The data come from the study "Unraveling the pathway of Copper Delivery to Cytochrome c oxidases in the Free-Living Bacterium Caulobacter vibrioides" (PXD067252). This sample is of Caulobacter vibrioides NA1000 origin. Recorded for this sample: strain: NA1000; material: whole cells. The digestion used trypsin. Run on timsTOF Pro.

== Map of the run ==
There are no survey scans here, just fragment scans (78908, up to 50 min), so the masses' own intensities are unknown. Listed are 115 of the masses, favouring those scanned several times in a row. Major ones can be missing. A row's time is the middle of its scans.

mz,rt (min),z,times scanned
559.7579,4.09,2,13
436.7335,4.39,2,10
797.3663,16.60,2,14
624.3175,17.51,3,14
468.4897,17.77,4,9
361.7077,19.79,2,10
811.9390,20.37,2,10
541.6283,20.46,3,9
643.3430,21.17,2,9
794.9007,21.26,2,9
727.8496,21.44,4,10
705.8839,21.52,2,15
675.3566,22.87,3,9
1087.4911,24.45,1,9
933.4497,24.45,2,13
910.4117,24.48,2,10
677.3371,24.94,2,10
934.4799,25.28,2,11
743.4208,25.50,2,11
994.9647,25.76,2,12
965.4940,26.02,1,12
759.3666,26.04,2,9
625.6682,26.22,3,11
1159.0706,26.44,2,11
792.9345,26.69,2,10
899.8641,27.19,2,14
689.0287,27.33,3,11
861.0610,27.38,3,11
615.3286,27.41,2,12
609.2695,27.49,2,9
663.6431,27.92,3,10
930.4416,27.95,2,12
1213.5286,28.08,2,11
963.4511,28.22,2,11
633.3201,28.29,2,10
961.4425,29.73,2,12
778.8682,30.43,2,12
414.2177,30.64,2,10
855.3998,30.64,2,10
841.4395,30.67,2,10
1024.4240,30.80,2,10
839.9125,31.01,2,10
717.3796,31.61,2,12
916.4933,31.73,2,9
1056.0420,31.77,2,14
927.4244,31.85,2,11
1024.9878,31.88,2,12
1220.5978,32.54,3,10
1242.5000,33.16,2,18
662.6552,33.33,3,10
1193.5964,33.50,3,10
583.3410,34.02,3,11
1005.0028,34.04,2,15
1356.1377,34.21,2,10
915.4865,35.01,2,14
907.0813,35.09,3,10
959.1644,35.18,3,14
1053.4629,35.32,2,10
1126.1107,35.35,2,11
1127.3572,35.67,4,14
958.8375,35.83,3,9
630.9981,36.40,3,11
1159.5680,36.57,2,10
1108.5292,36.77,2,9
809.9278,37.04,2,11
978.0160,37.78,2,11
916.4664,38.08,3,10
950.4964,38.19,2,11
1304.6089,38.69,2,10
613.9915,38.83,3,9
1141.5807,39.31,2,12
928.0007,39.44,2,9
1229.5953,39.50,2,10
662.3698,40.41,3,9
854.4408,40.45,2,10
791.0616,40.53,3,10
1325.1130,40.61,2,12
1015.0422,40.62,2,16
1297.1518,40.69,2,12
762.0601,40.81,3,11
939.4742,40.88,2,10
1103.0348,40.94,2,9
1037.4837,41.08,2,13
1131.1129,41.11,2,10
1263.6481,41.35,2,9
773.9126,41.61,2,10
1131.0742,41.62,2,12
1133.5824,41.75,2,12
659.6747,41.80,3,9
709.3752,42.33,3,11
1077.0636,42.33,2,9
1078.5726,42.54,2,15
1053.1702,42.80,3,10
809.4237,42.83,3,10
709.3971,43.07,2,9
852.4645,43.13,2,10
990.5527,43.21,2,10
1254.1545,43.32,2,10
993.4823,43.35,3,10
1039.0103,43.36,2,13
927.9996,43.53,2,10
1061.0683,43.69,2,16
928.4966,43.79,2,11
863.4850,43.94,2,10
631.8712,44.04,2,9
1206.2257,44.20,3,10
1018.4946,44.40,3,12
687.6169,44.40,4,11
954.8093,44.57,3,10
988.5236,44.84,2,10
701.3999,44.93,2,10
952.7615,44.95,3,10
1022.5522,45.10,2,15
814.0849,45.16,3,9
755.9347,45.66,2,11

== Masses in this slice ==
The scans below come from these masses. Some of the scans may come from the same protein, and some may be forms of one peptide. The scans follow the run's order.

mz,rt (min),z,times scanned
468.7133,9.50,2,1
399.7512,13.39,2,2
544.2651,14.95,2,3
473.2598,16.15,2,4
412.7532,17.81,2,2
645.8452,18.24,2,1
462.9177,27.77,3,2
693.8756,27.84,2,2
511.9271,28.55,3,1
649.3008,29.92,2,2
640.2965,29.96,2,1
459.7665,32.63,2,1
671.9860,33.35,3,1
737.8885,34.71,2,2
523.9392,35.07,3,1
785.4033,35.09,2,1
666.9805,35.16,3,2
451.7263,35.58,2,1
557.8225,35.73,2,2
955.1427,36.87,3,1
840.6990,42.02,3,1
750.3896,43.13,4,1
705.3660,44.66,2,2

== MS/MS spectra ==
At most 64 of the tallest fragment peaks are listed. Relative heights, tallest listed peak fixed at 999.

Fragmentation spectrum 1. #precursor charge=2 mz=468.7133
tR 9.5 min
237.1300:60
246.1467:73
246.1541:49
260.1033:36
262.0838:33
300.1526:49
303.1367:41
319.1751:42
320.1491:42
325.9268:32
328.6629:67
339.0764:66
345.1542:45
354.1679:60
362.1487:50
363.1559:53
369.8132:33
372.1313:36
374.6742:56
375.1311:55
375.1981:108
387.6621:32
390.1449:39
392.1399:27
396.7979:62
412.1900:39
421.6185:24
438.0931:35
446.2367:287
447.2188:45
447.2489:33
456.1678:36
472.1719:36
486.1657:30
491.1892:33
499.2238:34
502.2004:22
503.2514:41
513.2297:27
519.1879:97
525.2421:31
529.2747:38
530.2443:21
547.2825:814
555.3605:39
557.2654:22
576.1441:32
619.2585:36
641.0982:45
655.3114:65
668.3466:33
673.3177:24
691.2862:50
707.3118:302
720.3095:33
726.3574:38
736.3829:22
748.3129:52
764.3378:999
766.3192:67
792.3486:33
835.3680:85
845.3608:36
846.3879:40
Peak identities: {"y(2)": 246.1541, "C[+57.0215]T internal": 262.0838, "y(6)-18^2": 345.1542, "a(4)": 362.1487, "b(4)-18": 372.1313, "y(3)": 375.1981, "b(4)": 390.1449, "y(4)": 446.2367, "b(5)": 491.1892, "y(5)-18": 529.2747, "y(5)": 547.2825, "y(6)": 707.3118, "y(7)": 764.3378, "y(8)": 835.3680}
Possible identities:
1. TAGC[+57.0215]TAEAR [confident, 99%]
Protein: thioredoxin-dependent peroxiredoxin (CCNA_01745, A0A0H3C7B2)

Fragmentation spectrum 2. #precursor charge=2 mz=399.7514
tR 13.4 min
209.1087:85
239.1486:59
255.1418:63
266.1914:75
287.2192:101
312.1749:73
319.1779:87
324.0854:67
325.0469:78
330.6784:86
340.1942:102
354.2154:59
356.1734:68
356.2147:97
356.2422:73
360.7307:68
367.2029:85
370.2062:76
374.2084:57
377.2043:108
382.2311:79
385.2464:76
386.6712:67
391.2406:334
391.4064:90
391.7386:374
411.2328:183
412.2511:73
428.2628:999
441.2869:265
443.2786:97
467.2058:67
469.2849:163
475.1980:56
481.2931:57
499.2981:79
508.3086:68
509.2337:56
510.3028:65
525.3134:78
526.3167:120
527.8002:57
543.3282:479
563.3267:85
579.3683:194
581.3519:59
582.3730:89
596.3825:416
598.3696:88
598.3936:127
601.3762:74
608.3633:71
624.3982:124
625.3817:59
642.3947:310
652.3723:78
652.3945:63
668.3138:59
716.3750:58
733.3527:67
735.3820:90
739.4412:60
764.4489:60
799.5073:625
Peak identities: {"b(2)-17": 239.1486, "b(3)-17": 340.1942, "y(3)-17": 354.2154, "precursor-17^2": 391.2406, "b(4)-17": 411.2328, "b(4)": 428.2628, "b(5)": 525.3134, "y(5)": 543.3282, "y(6)": 642.3947}
Possible identities:
1. RVTAPVR [fairly confident, 95%]
Protein: Alpha/beta hydrolase superfamily protein (CCNA_00360, A0A0H3C6M5)

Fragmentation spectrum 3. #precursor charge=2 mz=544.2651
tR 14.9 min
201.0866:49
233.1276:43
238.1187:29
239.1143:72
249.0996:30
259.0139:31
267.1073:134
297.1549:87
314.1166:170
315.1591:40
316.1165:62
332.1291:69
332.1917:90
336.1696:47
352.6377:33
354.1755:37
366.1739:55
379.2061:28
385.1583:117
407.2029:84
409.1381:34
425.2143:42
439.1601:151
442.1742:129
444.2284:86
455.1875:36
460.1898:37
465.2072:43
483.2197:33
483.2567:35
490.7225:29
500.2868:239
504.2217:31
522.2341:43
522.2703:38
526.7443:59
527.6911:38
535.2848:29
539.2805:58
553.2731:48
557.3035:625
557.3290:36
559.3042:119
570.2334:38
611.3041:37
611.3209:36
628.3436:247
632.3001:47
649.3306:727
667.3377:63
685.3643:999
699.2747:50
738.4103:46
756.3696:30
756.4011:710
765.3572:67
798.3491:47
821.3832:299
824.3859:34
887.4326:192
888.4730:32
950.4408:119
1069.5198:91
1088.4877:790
Peak identities: {"b(2)": 201.0866, "PAQ internal": 297.1549, "b(3)-18": 314.1166, "b(3)": 332.1291, "y(3)": 332.1917, "GPAQ internal": 354.1755, "b(4)-18": 385.1583, "b(5)-18": 442.1742, "y(10)^2": 444.2284, "b(5)": 460.1898, "y(5)-17": 483.2567, "y(5)": 500.2868, "y(6)": 557.3035, "b(7)-18": 570.2334, "y(7)-17": 611.3209, "y(7)": 628.3436, "y(8)": 685.3643, "y(9)": 756.4011, "y(10)": 887.4326}
Possible identities:
1. EAMAGAGPAQGK [confident, 99%]
Protein: phosphoenolpyruvate--protein phosphotransferase (ptsP, A0A0H3C823)

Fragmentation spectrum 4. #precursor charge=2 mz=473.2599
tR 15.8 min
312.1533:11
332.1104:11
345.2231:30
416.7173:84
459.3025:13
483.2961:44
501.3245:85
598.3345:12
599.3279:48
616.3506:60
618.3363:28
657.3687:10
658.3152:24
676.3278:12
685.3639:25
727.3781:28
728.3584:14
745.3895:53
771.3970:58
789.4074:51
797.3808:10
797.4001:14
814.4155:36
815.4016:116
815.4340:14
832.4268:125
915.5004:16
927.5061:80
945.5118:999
Peak identities: {"b(3)-18": 312.1533, "SED internal": 332.1104, "y(7)^2": 416.7173, "y(4)": 501.3245, "y(5)-18": 598.3345, "y(5)-17": 599.3279, "y(5)": 616.3506, "y(6)-18": 727.3781, "y(6)": 745.3895, "b(7)": 771.3970, "y(7)-18": 814.4155, "y(7)-17": 815.4016, "y(7)": 832.4268, "precursor": 945.5118}
Possible identities:
1. ISEDGLRR [confident, 99%]
Protein: Glucokinase (glk, B8GXA8)

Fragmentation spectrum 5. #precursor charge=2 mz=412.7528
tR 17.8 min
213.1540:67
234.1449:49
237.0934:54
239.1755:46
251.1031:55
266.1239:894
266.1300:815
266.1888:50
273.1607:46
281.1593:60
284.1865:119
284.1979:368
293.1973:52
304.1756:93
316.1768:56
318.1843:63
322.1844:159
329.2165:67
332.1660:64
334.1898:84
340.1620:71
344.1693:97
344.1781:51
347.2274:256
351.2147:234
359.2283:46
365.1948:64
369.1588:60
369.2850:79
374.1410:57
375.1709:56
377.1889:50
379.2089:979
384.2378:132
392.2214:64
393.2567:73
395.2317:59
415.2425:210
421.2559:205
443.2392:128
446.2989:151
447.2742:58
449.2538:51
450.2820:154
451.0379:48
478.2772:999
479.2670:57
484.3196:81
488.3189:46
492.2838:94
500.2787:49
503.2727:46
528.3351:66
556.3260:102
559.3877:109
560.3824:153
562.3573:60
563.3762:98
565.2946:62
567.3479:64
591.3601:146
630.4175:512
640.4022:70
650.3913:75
Peak identities: {"y(2)": 234.1449, "b(3)": 266.1239, "ALV internal": 284.1979, "HAL internal": 322.1844, "y(3)-18": 329.2165, "y(3)": 347.2274, "a(4)": 351.2147, "b(4)": 379.2089, "y(7)^2": 384.2378, "HALV internal": 421.2559, "y(4)": 446.2989, "a(5)": 450.2820, "b(5)": 478.2772, "y(5)": 559.3877, "b(6)": 591.3601, "y(6)": 630.4175}
Possible identities:
1. GHALVISK [confident, 99%]
Protein: Adenosine 5'-monophosphoramidase (CCNA_02555, A0A0H3CAT7)

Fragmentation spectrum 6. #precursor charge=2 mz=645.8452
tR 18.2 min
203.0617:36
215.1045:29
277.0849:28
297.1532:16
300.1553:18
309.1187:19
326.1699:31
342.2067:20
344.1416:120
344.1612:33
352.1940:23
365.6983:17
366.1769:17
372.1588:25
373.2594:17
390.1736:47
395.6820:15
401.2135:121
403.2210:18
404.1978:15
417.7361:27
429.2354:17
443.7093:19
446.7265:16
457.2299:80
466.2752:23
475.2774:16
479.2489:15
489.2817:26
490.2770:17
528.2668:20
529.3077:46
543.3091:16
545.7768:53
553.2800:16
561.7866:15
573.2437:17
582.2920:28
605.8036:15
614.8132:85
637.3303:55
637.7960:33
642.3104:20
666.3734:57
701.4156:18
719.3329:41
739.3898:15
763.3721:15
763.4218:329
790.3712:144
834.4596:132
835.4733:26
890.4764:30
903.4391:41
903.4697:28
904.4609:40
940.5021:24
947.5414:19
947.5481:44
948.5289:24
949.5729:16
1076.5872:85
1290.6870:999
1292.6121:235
Peak identities: {"b(2)": 215.1045, "b(3)": 344.1416, "y(3)": 401.2135, "y(7)^2": 417.7361, "a(4)": 429.2354, "b(4)": 457.2299, "b(5)": 528.2668, "y(4)": 529.3077, "precursor-17^2": 637.3303, "y(5)": 666.3734, "y(6)": 763.4218, "y(7)": 834.4596, "b(8)": 890.4764, "y(8)": 947.5414, "y(9)": 1076.5872, "precursor": 1290.6870}
Possible identities:
1. DVELAPHKPER [confident, 99%]
Protein: phosphoenolpyruvate--protein phosphotransferase (ptsP, A0A0H3C823)

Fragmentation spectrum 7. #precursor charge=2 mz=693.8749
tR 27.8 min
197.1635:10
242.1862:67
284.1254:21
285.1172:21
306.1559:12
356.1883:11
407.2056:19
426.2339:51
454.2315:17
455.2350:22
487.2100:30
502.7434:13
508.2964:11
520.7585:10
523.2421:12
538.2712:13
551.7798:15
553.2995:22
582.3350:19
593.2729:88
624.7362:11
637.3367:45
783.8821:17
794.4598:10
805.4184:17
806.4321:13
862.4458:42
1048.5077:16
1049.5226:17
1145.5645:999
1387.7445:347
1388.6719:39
Peak identities: {"b(2)": 242.1862, "PGE internal": 284.1254, "y(2)": 306.1559, "y(3)": 407.2056, "PGEGL internal": 454.2315, "PGEGLV internal": 553.2995, "b(6)": 582.3350, "y(5)": 593.2729, "y(12)^2": 637.3367, "y(7)": 805.4184, "y(8)": 862.4458, "y(10)": 1048.5077, "y(11)": 1145.5645}
Possible identities:
1. LKPGEGLVGETMR [confident, 99%]
Protein: phosphoenolpyruvate--protein phosphotransferase (ptsP, A0A0H3C823)

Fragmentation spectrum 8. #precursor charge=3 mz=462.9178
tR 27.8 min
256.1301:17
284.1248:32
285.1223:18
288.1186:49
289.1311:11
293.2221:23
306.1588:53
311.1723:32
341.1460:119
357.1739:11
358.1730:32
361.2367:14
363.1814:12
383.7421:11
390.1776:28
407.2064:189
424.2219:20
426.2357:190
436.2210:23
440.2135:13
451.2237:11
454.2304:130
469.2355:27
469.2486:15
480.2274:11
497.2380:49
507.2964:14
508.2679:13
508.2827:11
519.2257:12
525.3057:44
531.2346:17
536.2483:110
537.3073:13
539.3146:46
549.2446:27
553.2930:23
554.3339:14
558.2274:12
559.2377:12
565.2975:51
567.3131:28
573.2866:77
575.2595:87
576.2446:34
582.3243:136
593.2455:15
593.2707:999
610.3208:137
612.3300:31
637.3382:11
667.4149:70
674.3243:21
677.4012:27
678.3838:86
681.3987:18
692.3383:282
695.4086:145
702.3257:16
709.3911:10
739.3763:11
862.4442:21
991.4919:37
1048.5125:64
Same neutral mass as scan 7, in a different charge state and at about the same time. Recurring here: scan 7's b(6), y(2), y(3), y(5), y(8), y(10) and y(12)^2.
Peak identities: {"PGE internal": 284.1248, "GET internal": 288.1186, "y(2)-17": 289.1311, "y(2)": 306.1588, "PGEG internal": 341.1460, "GEGL internal": 357.1739, "y(3)-17": 390.1776, "y(3)": 407.2064, "PGEGL internal": 454.2304, "b(5)-18": 507.2964, "y(4)-17": 519.2257, "b(5)": 525.3057, "y(4)": 536.2483, "b(6)-17": 565.2975, "y(11)^2": 573.2866, "y(5)-18": 575.2595, "y(5)-17": 576.2446, "b(6)": 582.3243, "y(5)": 593.2707, "y(12)^2": 637.3382, "a(7)": 667.4149, "y(6)-18": 674.3243, "b(7)-18": 677.4012, "b(7)-17": 678.3838, "y(6)": 692.3383, "b(7)": 695.4086, "y(8)": 862.4442, "y(9)": 991.4919, "y(10)": 1048.5125}
Possible identities:
1. LKPGEGLVGETMR [confident, 99%]
Protein: phosphoenolpyruvate--protein phosphotransferase (ptsP, A0A0H3C823)

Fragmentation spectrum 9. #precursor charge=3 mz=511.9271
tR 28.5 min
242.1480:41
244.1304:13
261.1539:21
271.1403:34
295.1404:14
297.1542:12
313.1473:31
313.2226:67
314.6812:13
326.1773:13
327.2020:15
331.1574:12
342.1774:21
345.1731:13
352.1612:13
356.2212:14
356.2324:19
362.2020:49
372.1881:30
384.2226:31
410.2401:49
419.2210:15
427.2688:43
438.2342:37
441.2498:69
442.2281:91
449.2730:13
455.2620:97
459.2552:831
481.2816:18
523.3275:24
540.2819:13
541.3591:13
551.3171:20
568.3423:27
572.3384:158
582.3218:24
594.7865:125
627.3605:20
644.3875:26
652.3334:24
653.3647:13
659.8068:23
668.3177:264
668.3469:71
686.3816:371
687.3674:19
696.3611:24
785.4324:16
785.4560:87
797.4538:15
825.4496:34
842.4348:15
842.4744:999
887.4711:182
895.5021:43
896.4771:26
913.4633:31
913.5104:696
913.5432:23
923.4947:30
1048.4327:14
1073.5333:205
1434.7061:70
Peak identities: {"y(11)^2": 594.7865, "y(5)-17": 627.3605, "y(5)": 644.3875, "y(12)-17^2": 659.8068, "y(12)^2": 668.3177, "y(8)": 887.4711, "y(10)": 1073.5333, "y(13)": 1434.7061}
Possible identities:
1. VVFDADGADREALR [fairly confident, 90%]
Protein: Formyltetrahydrofolate deformylase (purU, A0A0H3CE68)

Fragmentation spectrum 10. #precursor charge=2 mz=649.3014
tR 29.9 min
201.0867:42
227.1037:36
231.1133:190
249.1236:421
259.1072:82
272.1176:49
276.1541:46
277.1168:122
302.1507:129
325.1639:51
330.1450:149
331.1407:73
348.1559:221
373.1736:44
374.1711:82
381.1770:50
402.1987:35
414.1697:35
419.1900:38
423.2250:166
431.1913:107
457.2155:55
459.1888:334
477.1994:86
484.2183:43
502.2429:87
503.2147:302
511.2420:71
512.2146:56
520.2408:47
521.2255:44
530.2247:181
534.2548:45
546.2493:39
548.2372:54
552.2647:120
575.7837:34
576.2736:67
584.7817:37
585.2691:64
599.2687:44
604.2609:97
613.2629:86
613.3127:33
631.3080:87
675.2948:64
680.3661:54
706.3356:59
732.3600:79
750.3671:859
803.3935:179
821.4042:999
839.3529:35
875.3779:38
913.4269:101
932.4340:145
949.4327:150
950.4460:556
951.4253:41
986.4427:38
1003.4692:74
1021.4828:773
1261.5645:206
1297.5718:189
Peak identities: {"AE internal": 201.0867, "PE internal": 227.1037, "a(2)": 249.1236, "b(2)-18": 259.1072, "y(2)": 276.1541, "b(2)": 277.1168, "y(5)^2": 325.1639, "b(3)-18": 330.1450, "b(3)": 348.1559, "AEAT internal": 373.1736, "PEF internal": 374.1711, "y(7)-18^2": 402.1987, "FAEA internal": 419.1900, "y(3)": 423.2250, "b(4)-18": 459.1888, "b(4)": 477.1994, "y(9)-18^2": 502.2429, "PEFE internal": 503.2147, "y(9)^2": 511.2420, "a(5)": 520.2408, "b(5)-18": 530.2247, "y(4)-18": 534.2548, "b(5)": 548.2372, "y(4)": 552.2647, "y(10)-18^2": 575.7837, "y(10)-17^2": 576.2736, "y(10)^2": 584.7817, "y(5)-18": 631.3080, "y(6)-18": 732.3600, "y(6)": 750.3671, "y(7)-18": 803.3935, "y(7)": 821.4042, "b(8)": 875.3779, "y(8)-18": 932.4340, "y(8)": 950.4460, "y(9)-18": 1003.4692, "y(9)": 1021.4828}
Possible identities:
1. EFAEATPEFEK [confident, 99%]
Protein: thioredoxin-dependent peroxiredoxin (CCNA_01745, A0A0H3C7B2)

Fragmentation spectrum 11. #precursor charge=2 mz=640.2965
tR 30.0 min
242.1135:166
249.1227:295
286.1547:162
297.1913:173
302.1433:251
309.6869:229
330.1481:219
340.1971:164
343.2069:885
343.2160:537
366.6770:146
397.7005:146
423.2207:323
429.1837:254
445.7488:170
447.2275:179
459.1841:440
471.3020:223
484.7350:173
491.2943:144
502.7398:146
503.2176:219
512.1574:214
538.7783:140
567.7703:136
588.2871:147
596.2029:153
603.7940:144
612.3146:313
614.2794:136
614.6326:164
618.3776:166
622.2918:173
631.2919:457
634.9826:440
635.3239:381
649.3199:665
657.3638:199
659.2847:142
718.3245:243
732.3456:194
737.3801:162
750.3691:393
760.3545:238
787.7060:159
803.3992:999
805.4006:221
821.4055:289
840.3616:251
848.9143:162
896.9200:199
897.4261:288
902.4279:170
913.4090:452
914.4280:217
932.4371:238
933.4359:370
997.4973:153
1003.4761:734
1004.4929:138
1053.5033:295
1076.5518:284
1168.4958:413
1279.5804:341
Against scan 10, the neutral mass is about 18.01 Da lighter. Recurring here: that scan's y(3), y(6) and y(7). Moved by the same mass: that scan's b(4) to 459.1841, y(8) to 932.4371, y(9) to 1003.4761.
Peak identities: {"a(2)": 249.1227, "b(3)-18": 330.1481, "y(6)-18^2": 366.6770, "y(3)": 423.2207, "b(4)": 459.1841, "PEFE internal": 503.2176, "precursor-18^2": 631.2919, "y(5)": 649.3199, "y(6)": 750.3691, "y(7)-18": 803.3992, "y(7)": 821.4055, "y(8)-18": 914.4280, "y(8)": 932.4371, "y(9)": 1003.4761, "precursor": 1279.5804}
Possible identities:
1. EFAE[-18.0106]ATPEFEK [tentative, 60%]
2. EFAEAT[-18.0106]PEFEK [doubtful, 25%]
Too few site-determining ions to place the modification firmly.
Protein: thioredoxin-dependent peroxiredoxin (CCNA_01745, A0A0H3C7B2)

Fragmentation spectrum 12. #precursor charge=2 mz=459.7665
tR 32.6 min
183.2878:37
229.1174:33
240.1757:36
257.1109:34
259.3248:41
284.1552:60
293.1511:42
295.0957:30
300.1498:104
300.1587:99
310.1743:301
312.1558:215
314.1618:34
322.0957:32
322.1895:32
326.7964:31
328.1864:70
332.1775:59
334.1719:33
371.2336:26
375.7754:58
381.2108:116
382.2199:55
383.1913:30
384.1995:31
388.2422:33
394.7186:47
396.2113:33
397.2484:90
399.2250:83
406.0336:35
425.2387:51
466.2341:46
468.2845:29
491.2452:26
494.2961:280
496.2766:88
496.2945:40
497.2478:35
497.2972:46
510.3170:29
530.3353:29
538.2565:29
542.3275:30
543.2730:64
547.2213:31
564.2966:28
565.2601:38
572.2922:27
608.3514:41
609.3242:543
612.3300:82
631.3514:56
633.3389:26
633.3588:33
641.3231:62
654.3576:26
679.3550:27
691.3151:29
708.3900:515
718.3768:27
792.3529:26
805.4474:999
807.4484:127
Peak identities: {"y(2)-17": 293.1511, "b(3)": 300.1587, "y(2)": 310.1743, "DVP internal": 312.1558, "b(4)-18": 381.2108, "ADVP internal": 383.1913, "y(7)-17^2": 394.7186, "b(4)": 399.2250, "DVPL internal": 425.2387, "a(5)": 468.2845, "b(5)": 496.2766, "y(7)": 805.4474}
Possible identities:
1. LADVPLYK [fairly confident, 90%]
Protein: Bacterial apoptosis endonuclease BapE (bapE, A0A0H3C4B0)

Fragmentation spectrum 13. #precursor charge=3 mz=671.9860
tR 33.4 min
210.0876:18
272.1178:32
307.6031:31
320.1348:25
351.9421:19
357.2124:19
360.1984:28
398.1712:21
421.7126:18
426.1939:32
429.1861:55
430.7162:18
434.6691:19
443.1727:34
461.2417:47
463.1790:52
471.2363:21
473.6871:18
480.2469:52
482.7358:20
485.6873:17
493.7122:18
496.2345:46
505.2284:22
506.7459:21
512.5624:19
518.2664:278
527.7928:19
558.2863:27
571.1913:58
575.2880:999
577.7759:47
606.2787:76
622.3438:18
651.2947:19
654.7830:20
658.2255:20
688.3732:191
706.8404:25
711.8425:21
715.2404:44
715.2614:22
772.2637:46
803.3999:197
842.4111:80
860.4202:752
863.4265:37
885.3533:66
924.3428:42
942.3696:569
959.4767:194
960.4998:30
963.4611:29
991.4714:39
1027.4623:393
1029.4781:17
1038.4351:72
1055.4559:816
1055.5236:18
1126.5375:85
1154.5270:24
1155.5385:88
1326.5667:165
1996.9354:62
Peak identities: {"y(3)": 360.1984, "y(9)-18^2": 421.7126, "y(9)^2": 430.7162, "b(9)-17^2": 434.6691, "b(9)^2": 443.1727, "y(4)": 461.2417, "b(10)-17^2": 463.1790, "y(10)-18^2": 471.2363, "y(10)^2": 480.2469, "y(5)": 518.2664, "y(11)-18^2": 527.7928, "b(5)": 571.1913, "y(6)": 575.2880, "b(12)^2": 577.7759, "b(13)^2": 606.2787, "b(14)-18^2": 654.7830, "b(6)": 658.2255, "y(7)": 688.3732, "b(7)": 715.2404, "b(8)": 772.2637, "y(8)": 803.3999, "y(9)-18": 842.4111, "y(9)": 860.4202, "b(9)": 885.3533, "b(10)": 942.3696, "y(10)": 959.4767, "a(11)": 1027.4623, "b(11)-17": 1038.4351, "b(11)": 1055.4559, "b(12)": 1154.5270, "b(14)": 1326.5667}
Possible identities:
1. M[+15.9949]DGNHSGGLGLVGDIGGTNAR [confident, 99%]
Protein: Glucokinase (glk, B8GXA8)

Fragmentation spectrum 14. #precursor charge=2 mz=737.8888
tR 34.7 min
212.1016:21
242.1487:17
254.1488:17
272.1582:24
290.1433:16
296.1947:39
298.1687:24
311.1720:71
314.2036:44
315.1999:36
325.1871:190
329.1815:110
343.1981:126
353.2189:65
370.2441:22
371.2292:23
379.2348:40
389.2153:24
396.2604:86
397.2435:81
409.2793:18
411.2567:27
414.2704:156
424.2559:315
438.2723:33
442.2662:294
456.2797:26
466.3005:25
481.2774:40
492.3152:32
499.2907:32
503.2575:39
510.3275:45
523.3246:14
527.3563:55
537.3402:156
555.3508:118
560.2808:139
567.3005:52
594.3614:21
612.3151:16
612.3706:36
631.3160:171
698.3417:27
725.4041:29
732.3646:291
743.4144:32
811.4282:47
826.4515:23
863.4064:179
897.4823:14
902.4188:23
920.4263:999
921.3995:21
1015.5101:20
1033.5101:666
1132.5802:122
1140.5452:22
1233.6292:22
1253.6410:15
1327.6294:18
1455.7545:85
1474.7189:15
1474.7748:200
Peak identities: {"b(3)": 242.1487, "ATV-18 internal": 254.1488, "ATV internal": 272.1582, "y(2)": 290.1433, "b(4)-18": 325.1871, "GATV internal": 329.1815, "b(4)": 343.1981, "TVIG internal": 371.2292, "y(3)": 389.2153, "a(5)": 414.2704, "b(5)-18": 424.2559, "b(5)": 442.2662, "y(4)": 503.2575, "a(6)": 527.3563, "b(6)-18": 537.3402, "b(6)": 555.3508, "y(5)": 560.2808, "b(7)-18": 594.3614, "b(7)": 612.3706, "y(6)": 631.3160, "b(8)-18": 725.4041, "y(7)": 732.3646, "b(8)": 743.4144, "b(9)-18": 826.4515, "y(8)": 863.4064, "b(10)-18": 897.4823, "y(9)-18": 902.4188, "y(9)": 920.4263, "y(10)": 1033.5101, "y(11)": 1132.5802, "y(12)": 1233.6292, "precursor": 1474.7748}
Possible identities:
1. LGATVIGMTAGNVDR [confident, 99%]
Protein: thioredoxin-dependent peroxiredoxin (CCNA_01745, A0A0H3C7B2)
Probable co-eluting peptide: GYIDDVIMPHGTR, 2+, precursor 737.36. Ions: y(5) 567.3005, y(6) 698.3417, y(7) 811.4282, y(10) 1140.5452

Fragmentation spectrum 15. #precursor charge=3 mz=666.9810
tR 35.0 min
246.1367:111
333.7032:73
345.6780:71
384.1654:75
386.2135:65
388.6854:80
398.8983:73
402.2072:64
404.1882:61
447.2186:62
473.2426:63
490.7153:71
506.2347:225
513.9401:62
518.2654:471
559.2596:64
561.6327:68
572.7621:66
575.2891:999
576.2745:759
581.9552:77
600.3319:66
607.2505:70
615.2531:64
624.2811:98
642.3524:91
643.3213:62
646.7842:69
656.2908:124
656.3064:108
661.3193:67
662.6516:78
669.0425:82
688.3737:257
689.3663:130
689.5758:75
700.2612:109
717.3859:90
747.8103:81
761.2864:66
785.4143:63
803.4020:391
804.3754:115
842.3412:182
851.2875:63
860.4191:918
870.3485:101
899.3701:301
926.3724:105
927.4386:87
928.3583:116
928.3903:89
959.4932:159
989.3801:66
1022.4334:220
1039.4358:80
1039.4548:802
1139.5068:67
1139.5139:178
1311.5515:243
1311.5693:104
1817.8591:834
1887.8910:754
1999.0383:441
Against scan 13, this peptide measures about 15.01 Da lighter. The peaks in common include scan 13's y(5), y(6), y(7), y(8), y(9) and y(10). Shifted by that mass: that scan's b(9) to 870.3485, b(12) to 1139.5139, b(14) to 1311.5693.
Peak identities: {"y(8)^2": 402.2072, "y(5)": 518.2654, "y(6)": 575.2891, "b(14)^2": 656.2908, "y(7)": 688.3737, "y(8)": 803.4020, "y(9)": 860.4191, "b(9)": 870.3485, "y(10)": 959.4932, "b(11)-18": 1022.4334, "b(12)": 1139.5139, "b(14)": 1311.5693}
Possible identities:
1. MDGN[+0.9840]HSGGLGLVGDIGGTNAR [leaning, 75%]
Protein: Glucokinase (glk, B8GXA8), if the peptide is right

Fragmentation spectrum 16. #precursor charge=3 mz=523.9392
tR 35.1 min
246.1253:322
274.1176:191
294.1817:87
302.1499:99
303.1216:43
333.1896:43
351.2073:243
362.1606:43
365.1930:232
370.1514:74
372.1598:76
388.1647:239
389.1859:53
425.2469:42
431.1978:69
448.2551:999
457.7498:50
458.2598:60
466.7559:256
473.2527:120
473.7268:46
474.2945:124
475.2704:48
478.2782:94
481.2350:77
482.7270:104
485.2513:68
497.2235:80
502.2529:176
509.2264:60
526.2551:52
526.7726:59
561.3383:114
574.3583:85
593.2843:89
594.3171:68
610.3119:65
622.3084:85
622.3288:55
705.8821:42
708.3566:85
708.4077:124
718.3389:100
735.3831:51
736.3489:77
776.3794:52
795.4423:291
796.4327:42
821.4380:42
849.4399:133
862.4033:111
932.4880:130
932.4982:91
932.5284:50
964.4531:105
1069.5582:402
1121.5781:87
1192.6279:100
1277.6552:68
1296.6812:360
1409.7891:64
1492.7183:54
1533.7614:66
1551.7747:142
Peak identities: {"a(2)": 246.1253, "b(2)": 274.1176, "y(2)": 294.1817, "PGF internal": 302.1499, "y(3)-18": 333.1896, "y(3)": 351.2073, "NIH internal": 365.1930, "b(3)-18": 370.1514, "b(3)": 388.1647, "y(4)": 448.2551, "y(8)-18^2": 457.7498, "y(8)^2": 466.7559, "INIH internal": 478.2782, "HSFL internal": 485.2513, "NIHH internal": 502.2529, "HHSF internal": 509.2264, "y(9)-17^2": 526.7726, "y(5)": 561.3383, "b(10)^2": 610.3119, "y(6)": 708.4077, "y(7)": 795.4423, "b(7)": 862.4033, "y(8)": 932.4982, "y(9)": 1069.5582, "y(11)": 1296.6812, "y(12)": 1409.7891}
Possible identities:
1. C[+57.0215]INIHHSFLPGFK [confident, 99%]
Protein: Formyltetrahydrofolate deformylase (purU, A0A0H3CE68)

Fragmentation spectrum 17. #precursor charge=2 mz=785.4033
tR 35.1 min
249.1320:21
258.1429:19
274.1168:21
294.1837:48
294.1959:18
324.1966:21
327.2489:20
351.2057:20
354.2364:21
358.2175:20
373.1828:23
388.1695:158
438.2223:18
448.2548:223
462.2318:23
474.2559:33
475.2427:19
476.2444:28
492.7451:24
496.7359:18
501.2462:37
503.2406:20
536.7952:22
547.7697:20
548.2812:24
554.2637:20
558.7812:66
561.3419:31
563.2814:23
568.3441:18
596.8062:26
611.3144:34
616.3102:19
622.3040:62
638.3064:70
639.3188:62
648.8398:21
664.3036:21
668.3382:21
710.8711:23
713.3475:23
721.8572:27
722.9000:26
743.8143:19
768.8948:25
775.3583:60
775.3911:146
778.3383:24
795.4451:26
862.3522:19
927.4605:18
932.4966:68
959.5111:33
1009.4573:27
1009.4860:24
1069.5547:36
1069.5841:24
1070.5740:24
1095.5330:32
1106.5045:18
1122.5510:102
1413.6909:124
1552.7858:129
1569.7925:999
The same neutral mass as scan 16, in a different charge state and at about the same time. Shared peaks include that scan's b(3), y(2), y(3), y(4), y(5), y(7), y(8) and y(9).
Peak identities: {"b(2)": 274.1168, "y(2)": 294.1837, "y(3)": 351.2057, "b(3)": 388.1695, "y(4)": 448.2548, "IHHS internal": 475.2427, "b(4)": 501.2462, "y(5)": 561.3419, "b(5)": 638.3064, "y(11)^2": 648.8398, "b(6)": 775.3583, "y(7)": 795.4451, "y(8)": 932.4966, "b(8)": 1009.4573, "y(9)": 1069.5547, "b(9)": 1122.5510, "precursor": 1569.7925}
Possible identities:
1. C[+57.0215]INIHHSFLPGFK [confident, 99%]
Protein: Formyltetrahydrofolate deformylase (purU, A0A0H3CE68)

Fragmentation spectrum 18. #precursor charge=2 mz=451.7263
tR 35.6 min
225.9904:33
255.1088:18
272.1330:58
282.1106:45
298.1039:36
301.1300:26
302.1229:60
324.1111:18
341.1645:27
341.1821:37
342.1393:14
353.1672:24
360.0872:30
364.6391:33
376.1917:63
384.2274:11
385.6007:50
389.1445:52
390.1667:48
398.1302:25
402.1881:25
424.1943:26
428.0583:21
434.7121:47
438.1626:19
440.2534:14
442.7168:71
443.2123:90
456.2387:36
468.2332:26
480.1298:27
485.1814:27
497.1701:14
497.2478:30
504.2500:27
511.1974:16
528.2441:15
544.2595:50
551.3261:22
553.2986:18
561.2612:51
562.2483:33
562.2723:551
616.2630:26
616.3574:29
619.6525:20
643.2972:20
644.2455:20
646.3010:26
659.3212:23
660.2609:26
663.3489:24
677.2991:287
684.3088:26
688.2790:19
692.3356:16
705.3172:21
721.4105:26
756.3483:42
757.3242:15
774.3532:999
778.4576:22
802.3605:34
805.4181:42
Peak identities: {"y(2)-17": 272.1330, "b(3)": 341.1821, "y(3)": 376.1917, "DWS internal": 389.1445, "precursor-18^2": 442.7168, "precursor-17^2": 443.2123, "y(4)-18": 544.2595, "y(4)": 562.2723, "y(5)": 677.2991, "y(6)-18": 756.3483, "y(6)-17": 757.3242, "y(6)": 774.3532}
Possible identities:
1. KPDWSNR [fairly confident, 95%]
Protein: thioredoxin-dependent peroxiredoxin (CCNA_01745, A0A0H3C7B2)

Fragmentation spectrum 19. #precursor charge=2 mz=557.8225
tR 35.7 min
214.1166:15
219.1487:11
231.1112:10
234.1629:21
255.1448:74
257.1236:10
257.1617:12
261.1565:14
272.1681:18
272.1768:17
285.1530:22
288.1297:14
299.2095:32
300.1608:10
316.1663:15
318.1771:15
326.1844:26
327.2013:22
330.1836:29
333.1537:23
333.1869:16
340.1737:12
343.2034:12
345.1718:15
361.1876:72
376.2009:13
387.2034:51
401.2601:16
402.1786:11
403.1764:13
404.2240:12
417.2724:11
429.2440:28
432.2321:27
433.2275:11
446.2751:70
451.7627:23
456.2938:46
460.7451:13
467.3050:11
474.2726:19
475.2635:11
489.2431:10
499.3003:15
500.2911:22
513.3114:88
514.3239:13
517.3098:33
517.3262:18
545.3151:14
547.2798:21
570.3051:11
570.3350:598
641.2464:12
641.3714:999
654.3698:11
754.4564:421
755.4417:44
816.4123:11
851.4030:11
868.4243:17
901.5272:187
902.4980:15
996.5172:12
Peak identities: {"b(3)": 214.1166, "y(2)-17": 255.1448, "y(2)": 272.1681, "y(3)-17": 326.1844, "y(3)": 343.2034, "b(4)": 361.1876, "a(5)": 446.2751, "y(4)": 456.2938, "b(5)": 474.2726, "y(5)": 513.3114, "a(6)": 517.3098, "b(6)": 545.3151, "y(6)": 570.3350, "y(7)": 641.3714, "y(8)": 754.4564, "y(9)": 901.5272}
Possible identities:
1. GGVFIAGGIAPR [confident, 99%]
Protein: Glucokinase (glk, B8GXA8)

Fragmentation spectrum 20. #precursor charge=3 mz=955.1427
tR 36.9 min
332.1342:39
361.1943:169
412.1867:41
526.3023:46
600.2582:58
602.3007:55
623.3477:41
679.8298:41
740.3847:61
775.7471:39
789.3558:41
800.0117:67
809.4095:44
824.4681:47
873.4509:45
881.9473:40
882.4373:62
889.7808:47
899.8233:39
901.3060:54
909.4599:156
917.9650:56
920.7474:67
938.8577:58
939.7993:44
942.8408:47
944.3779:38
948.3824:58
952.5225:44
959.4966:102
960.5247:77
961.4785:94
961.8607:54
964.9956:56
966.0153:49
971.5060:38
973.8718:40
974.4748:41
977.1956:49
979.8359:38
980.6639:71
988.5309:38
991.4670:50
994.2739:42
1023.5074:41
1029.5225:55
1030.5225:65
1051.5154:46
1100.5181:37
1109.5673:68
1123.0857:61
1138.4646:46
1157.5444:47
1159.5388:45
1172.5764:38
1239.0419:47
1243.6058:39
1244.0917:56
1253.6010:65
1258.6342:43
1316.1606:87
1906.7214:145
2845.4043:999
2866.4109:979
Peak identities: {"b(3)-18": 332.1342, "y(2)": 361.1943, "y(25)^3": 909.4599, "b(19)^2": 964.9956, "b(10)-17": 971.5060, "b(10)": 988.5309, "y(18)^2": 1023.5074, "b(20)^2": 1030.5225, "b(24)-17^2": 1243.6058}
Possible identities:
1. HPDQAVVAVAGPIDHGQVHMTNLDWR [tentative, 60%]
2. EYVGHGHTVIVQSGAGLGAGYADDVYVK selected as M+1 [doubtful, 5%]
Different peptides fit this precursor.
Protein: Glucokinase (glk, B8GXA8), if the peptide is right

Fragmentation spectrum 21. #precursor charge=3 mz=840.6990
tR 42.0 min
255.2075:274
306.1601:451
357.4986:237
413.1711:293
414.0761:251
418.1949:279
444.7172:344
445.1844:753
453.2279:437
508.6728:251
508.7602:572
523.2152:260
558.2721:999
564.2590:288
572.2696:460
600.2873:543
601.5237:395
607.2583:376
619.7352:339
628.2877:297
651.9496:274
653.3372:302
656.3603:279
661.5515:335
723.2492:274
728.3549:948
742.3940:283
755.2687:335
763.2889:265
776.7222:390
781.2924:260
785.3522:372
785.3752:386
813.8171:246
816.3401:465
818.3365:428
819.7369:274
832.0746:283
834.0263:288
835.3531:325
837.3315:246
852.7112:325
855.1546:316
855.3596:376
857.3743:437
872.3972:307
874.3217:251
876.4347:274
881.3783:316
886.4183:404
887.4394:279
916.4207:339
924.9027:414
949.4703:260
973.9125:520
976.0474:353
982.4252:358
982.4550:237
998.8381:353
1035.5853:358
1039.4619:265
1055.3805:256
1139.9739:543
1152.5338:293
Peak identities: {"y(2)": 306.1601, "b(4)": 445.1844, "y(3)": 453.2279, "b(5)": 558.2721, "y(9)^2": 572.2696, "y(4)": 600.2873, "y(5)": 728.3549, "y(6)": 785.3752, "y(13)-17^2": 816.3401, "b(8)-17": 855.3596, "b(8)": 872.3972, "y(7)": 886.4183, "b(9)-18": 982.4550}
Possible identities:
1. GC[+57.0215]NILDAQQFDDQETGQFFMR [confident, 99%]
Protein: Formyltetrahydrofolate deformylase (purU, A0A0H3CE68)

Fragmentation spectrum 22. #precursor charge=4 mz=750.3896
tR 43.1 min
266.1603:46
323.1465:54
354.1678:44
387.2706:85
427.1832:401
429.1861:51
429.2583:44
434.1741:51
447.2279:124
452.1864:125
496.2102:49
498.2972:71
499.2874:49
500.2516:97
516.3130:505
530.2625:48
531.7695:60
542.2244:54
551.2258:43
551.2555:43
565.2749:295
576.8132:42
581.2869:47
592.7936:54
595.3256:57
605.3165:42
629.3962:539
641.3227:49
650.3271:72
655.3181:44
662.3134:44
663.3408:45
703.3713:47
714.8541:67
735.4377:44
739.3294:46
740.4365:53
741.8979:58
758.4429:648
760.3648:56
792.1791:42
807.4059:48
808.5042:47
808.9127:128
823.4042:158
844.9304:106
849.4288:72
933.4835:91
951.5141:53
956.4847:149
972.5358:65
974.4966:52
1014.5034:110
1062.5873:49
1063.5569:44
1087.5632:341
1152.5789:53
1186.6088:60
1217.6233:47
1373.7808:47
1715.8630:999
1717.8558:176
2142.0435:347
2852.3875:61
Peak identities: {"b(3)": 323.1465, "y(3)": 387.2706, "PVDD internal": 427.1832, "y(7)^2": 429.2583, "b(4)-18": 434.1741, "b(4)": 452.1864, "y(4)-18": 498.2972, "y(4)-17": 499.2874, "y(4)": 516.3130, "b(10)-17^2": 530.2625, "b(5)": 565.2749, "y(5)": 629.3962, "b(13)-18^2": 655.3181, "b(6)": 662.3134, "y(6)-18": 740.4365, "y(6)": 758.4429, "b(17)-18^2": 849.4288, "y(17)^2": 933.4835, "b(19)^2": 956.4847, "y(8)": 972.5358, "y(9)": 1087.5632, "y(10)": 1186.6088, "y(23)^2": 1217.6233, "b(17)": 1715.8630, "b(21)": 2142.0435}
Possible identities:
1. HGQEIPLATEGGHVAFAPVDDVEIEVLR [confident, 99%]
Protein: Glucokinase (glk, B8GXA8)

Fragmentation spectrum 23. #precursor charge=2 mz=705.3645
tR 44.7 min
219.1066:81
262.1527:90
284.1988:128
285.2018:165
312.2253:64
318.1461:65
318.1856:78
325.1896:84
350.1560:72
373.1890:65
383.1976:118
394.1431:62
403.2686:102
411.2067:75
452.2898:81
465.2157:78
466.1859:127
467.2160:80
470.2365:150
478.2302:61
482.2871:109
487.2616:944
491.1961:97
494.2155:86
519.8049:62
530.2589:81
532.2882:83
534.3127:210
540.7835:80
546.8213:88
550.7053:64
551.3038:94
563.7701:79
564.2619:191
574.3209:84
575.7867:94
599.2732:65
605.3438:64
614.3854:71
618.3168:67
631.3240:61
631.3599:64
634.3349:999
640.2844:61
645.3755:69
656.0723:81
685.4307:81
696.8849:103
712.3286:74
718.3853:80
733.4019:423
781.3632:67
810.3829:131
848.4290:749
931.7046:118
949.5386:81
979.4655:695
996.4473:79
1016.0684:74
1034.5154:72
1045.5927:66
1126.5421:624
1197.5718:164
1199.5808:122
Peak identities: {"y(2)": 262.1527, "b(3)": 284.1988, "AFM internal": 350.1560, "y(3)-17": 373.1890, "FMD internal": 394.1431, "y(4)-17": 470.2365, "y(4)": 487.2616, "y(9)^2": 563.7701, "y(5)": 634.3349, "y(6)": 733.4019, "y(7)": 848.4290, "y(8)": 979.4655, "y(9)": 1126.5421, "y(10)": 1197.5718}
Possible identities:
1. VLAFMDVFPQSR [confident, 99%]
Protein: Adenosine 5'-monophosphoramidase (CCNA_02555, A0A0H3CAT7)

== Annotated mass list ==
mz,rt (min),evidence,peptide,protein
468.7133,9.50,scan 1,TAGC[+57.0215]TAEAR,thioredoxin-dependent peroxiredoxin (A0A0H3C7B2)
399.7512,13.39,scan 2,RVTAPVR,Alpha/beta hydrolase superfamily protein (A0A0H3C6M5)
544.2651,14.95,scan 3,EAMAGAGPAQGK,ptsP
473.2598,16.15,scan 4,ISEDGLRR,glk
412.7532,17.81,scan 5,GHALVISK,Adenosine 5'-monophosphoramidase (A0A0H3CAT7)
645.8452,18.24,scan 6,DVELAPHKPER,ptsP
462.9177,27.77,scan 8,LKPGEGLVGETMR,ptsP
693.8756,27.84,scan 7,LKPGEGLVGETMR,ptsP
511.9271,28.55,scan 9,VVFDADGADREALR,purU
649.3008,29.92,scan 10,EFAEATPEFEK,thioredoxin-dependent peroxiredoxin (A0A0H3C7B2)
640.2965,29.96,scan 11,EFAE[-18.0106]ATPEFEK (site uncertain),thioredoxin-dependent peroxiredoxin (A0A0H3C7B2)
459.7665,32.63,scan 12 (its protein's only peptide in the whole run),LADVPLYK,bapE (rests on one peptide)
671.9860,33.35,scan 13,M[+15.9949]DGNHSGGLGLVGDIGGTNAR,glk
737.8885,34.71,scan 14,LGATVIGMTAGNVDR,thioredoxin-dependent peroxiredoxin (A0A0H3C7B2)
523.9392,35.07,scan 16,C[+57.0215]INIHHSFLPGFK,purU
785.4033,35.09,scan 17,C[+57.0215]INIHHSFLPGFK,purU
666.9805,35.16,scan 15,MDGN[+0.9840]HSGGLGLVGDIGGTNAR (uncertain),"glk, if the peptide is right"
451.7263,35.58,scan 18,KPDWSNR,thioredoxin-dependent peroxiredoxin (A0A0H3C7B2)
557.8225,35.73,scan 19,GGVFIAGGIAPR,glk
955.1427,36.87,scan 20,HPDQAVVAVAGPIDHGQVHMTNLDWR (uncertain),"glk, if the peptide is right"
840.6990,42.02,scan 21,GC[+57.0215]NILDAQQFDDQETGQFFMR,purU
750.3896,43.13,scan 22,HGQEIPLATEGGHVAFAPVDDVEIEVLR,glk
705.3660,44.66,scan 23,VLAFMDVFPQSR,Adenosine 5'-monophosphoramidase (A0A0H3CAT7)

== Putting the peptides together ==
- Scans 1, 10, 11, 14 and 18: 4 peptides of thioredoxin-dependent peroxiredoxin (CCNA_01745, A0A0H3C7B2). These scans cover residues 66-100 and 133-139 of its 177 residues.
- Scans 3, 6, 7 and 8: 3 peptides of phosphoenolpyruvate--protein phosphotransferase (ptsP, A0A0H3C823). These scans cover residues 20-31, 77-89 and 176-186 of its 754 residues.
- Scans 4, 13, 19 and 22: 4 peptides of Glucokinase (glk, B8GXA8). These scans cover residues 1-21, 89-96, 156-183 and 265-276 of its 331 residues. Scans 15 and 20 may belong here too.
- Scans 5 and 23: 2 peptides of Adenosine 5'-monophosphoramidase (CCNA_02555, A0A0H3CAT7). These scans cover residues 32-51 of its 144 residues.
- Scans 9, 16, 17 and 21: 3 peptides of Formyltetrahydrofolate deformylase (purU, A0A0H3CE68). These scans cover residues 25-59 and 183-195 of its 280 residues.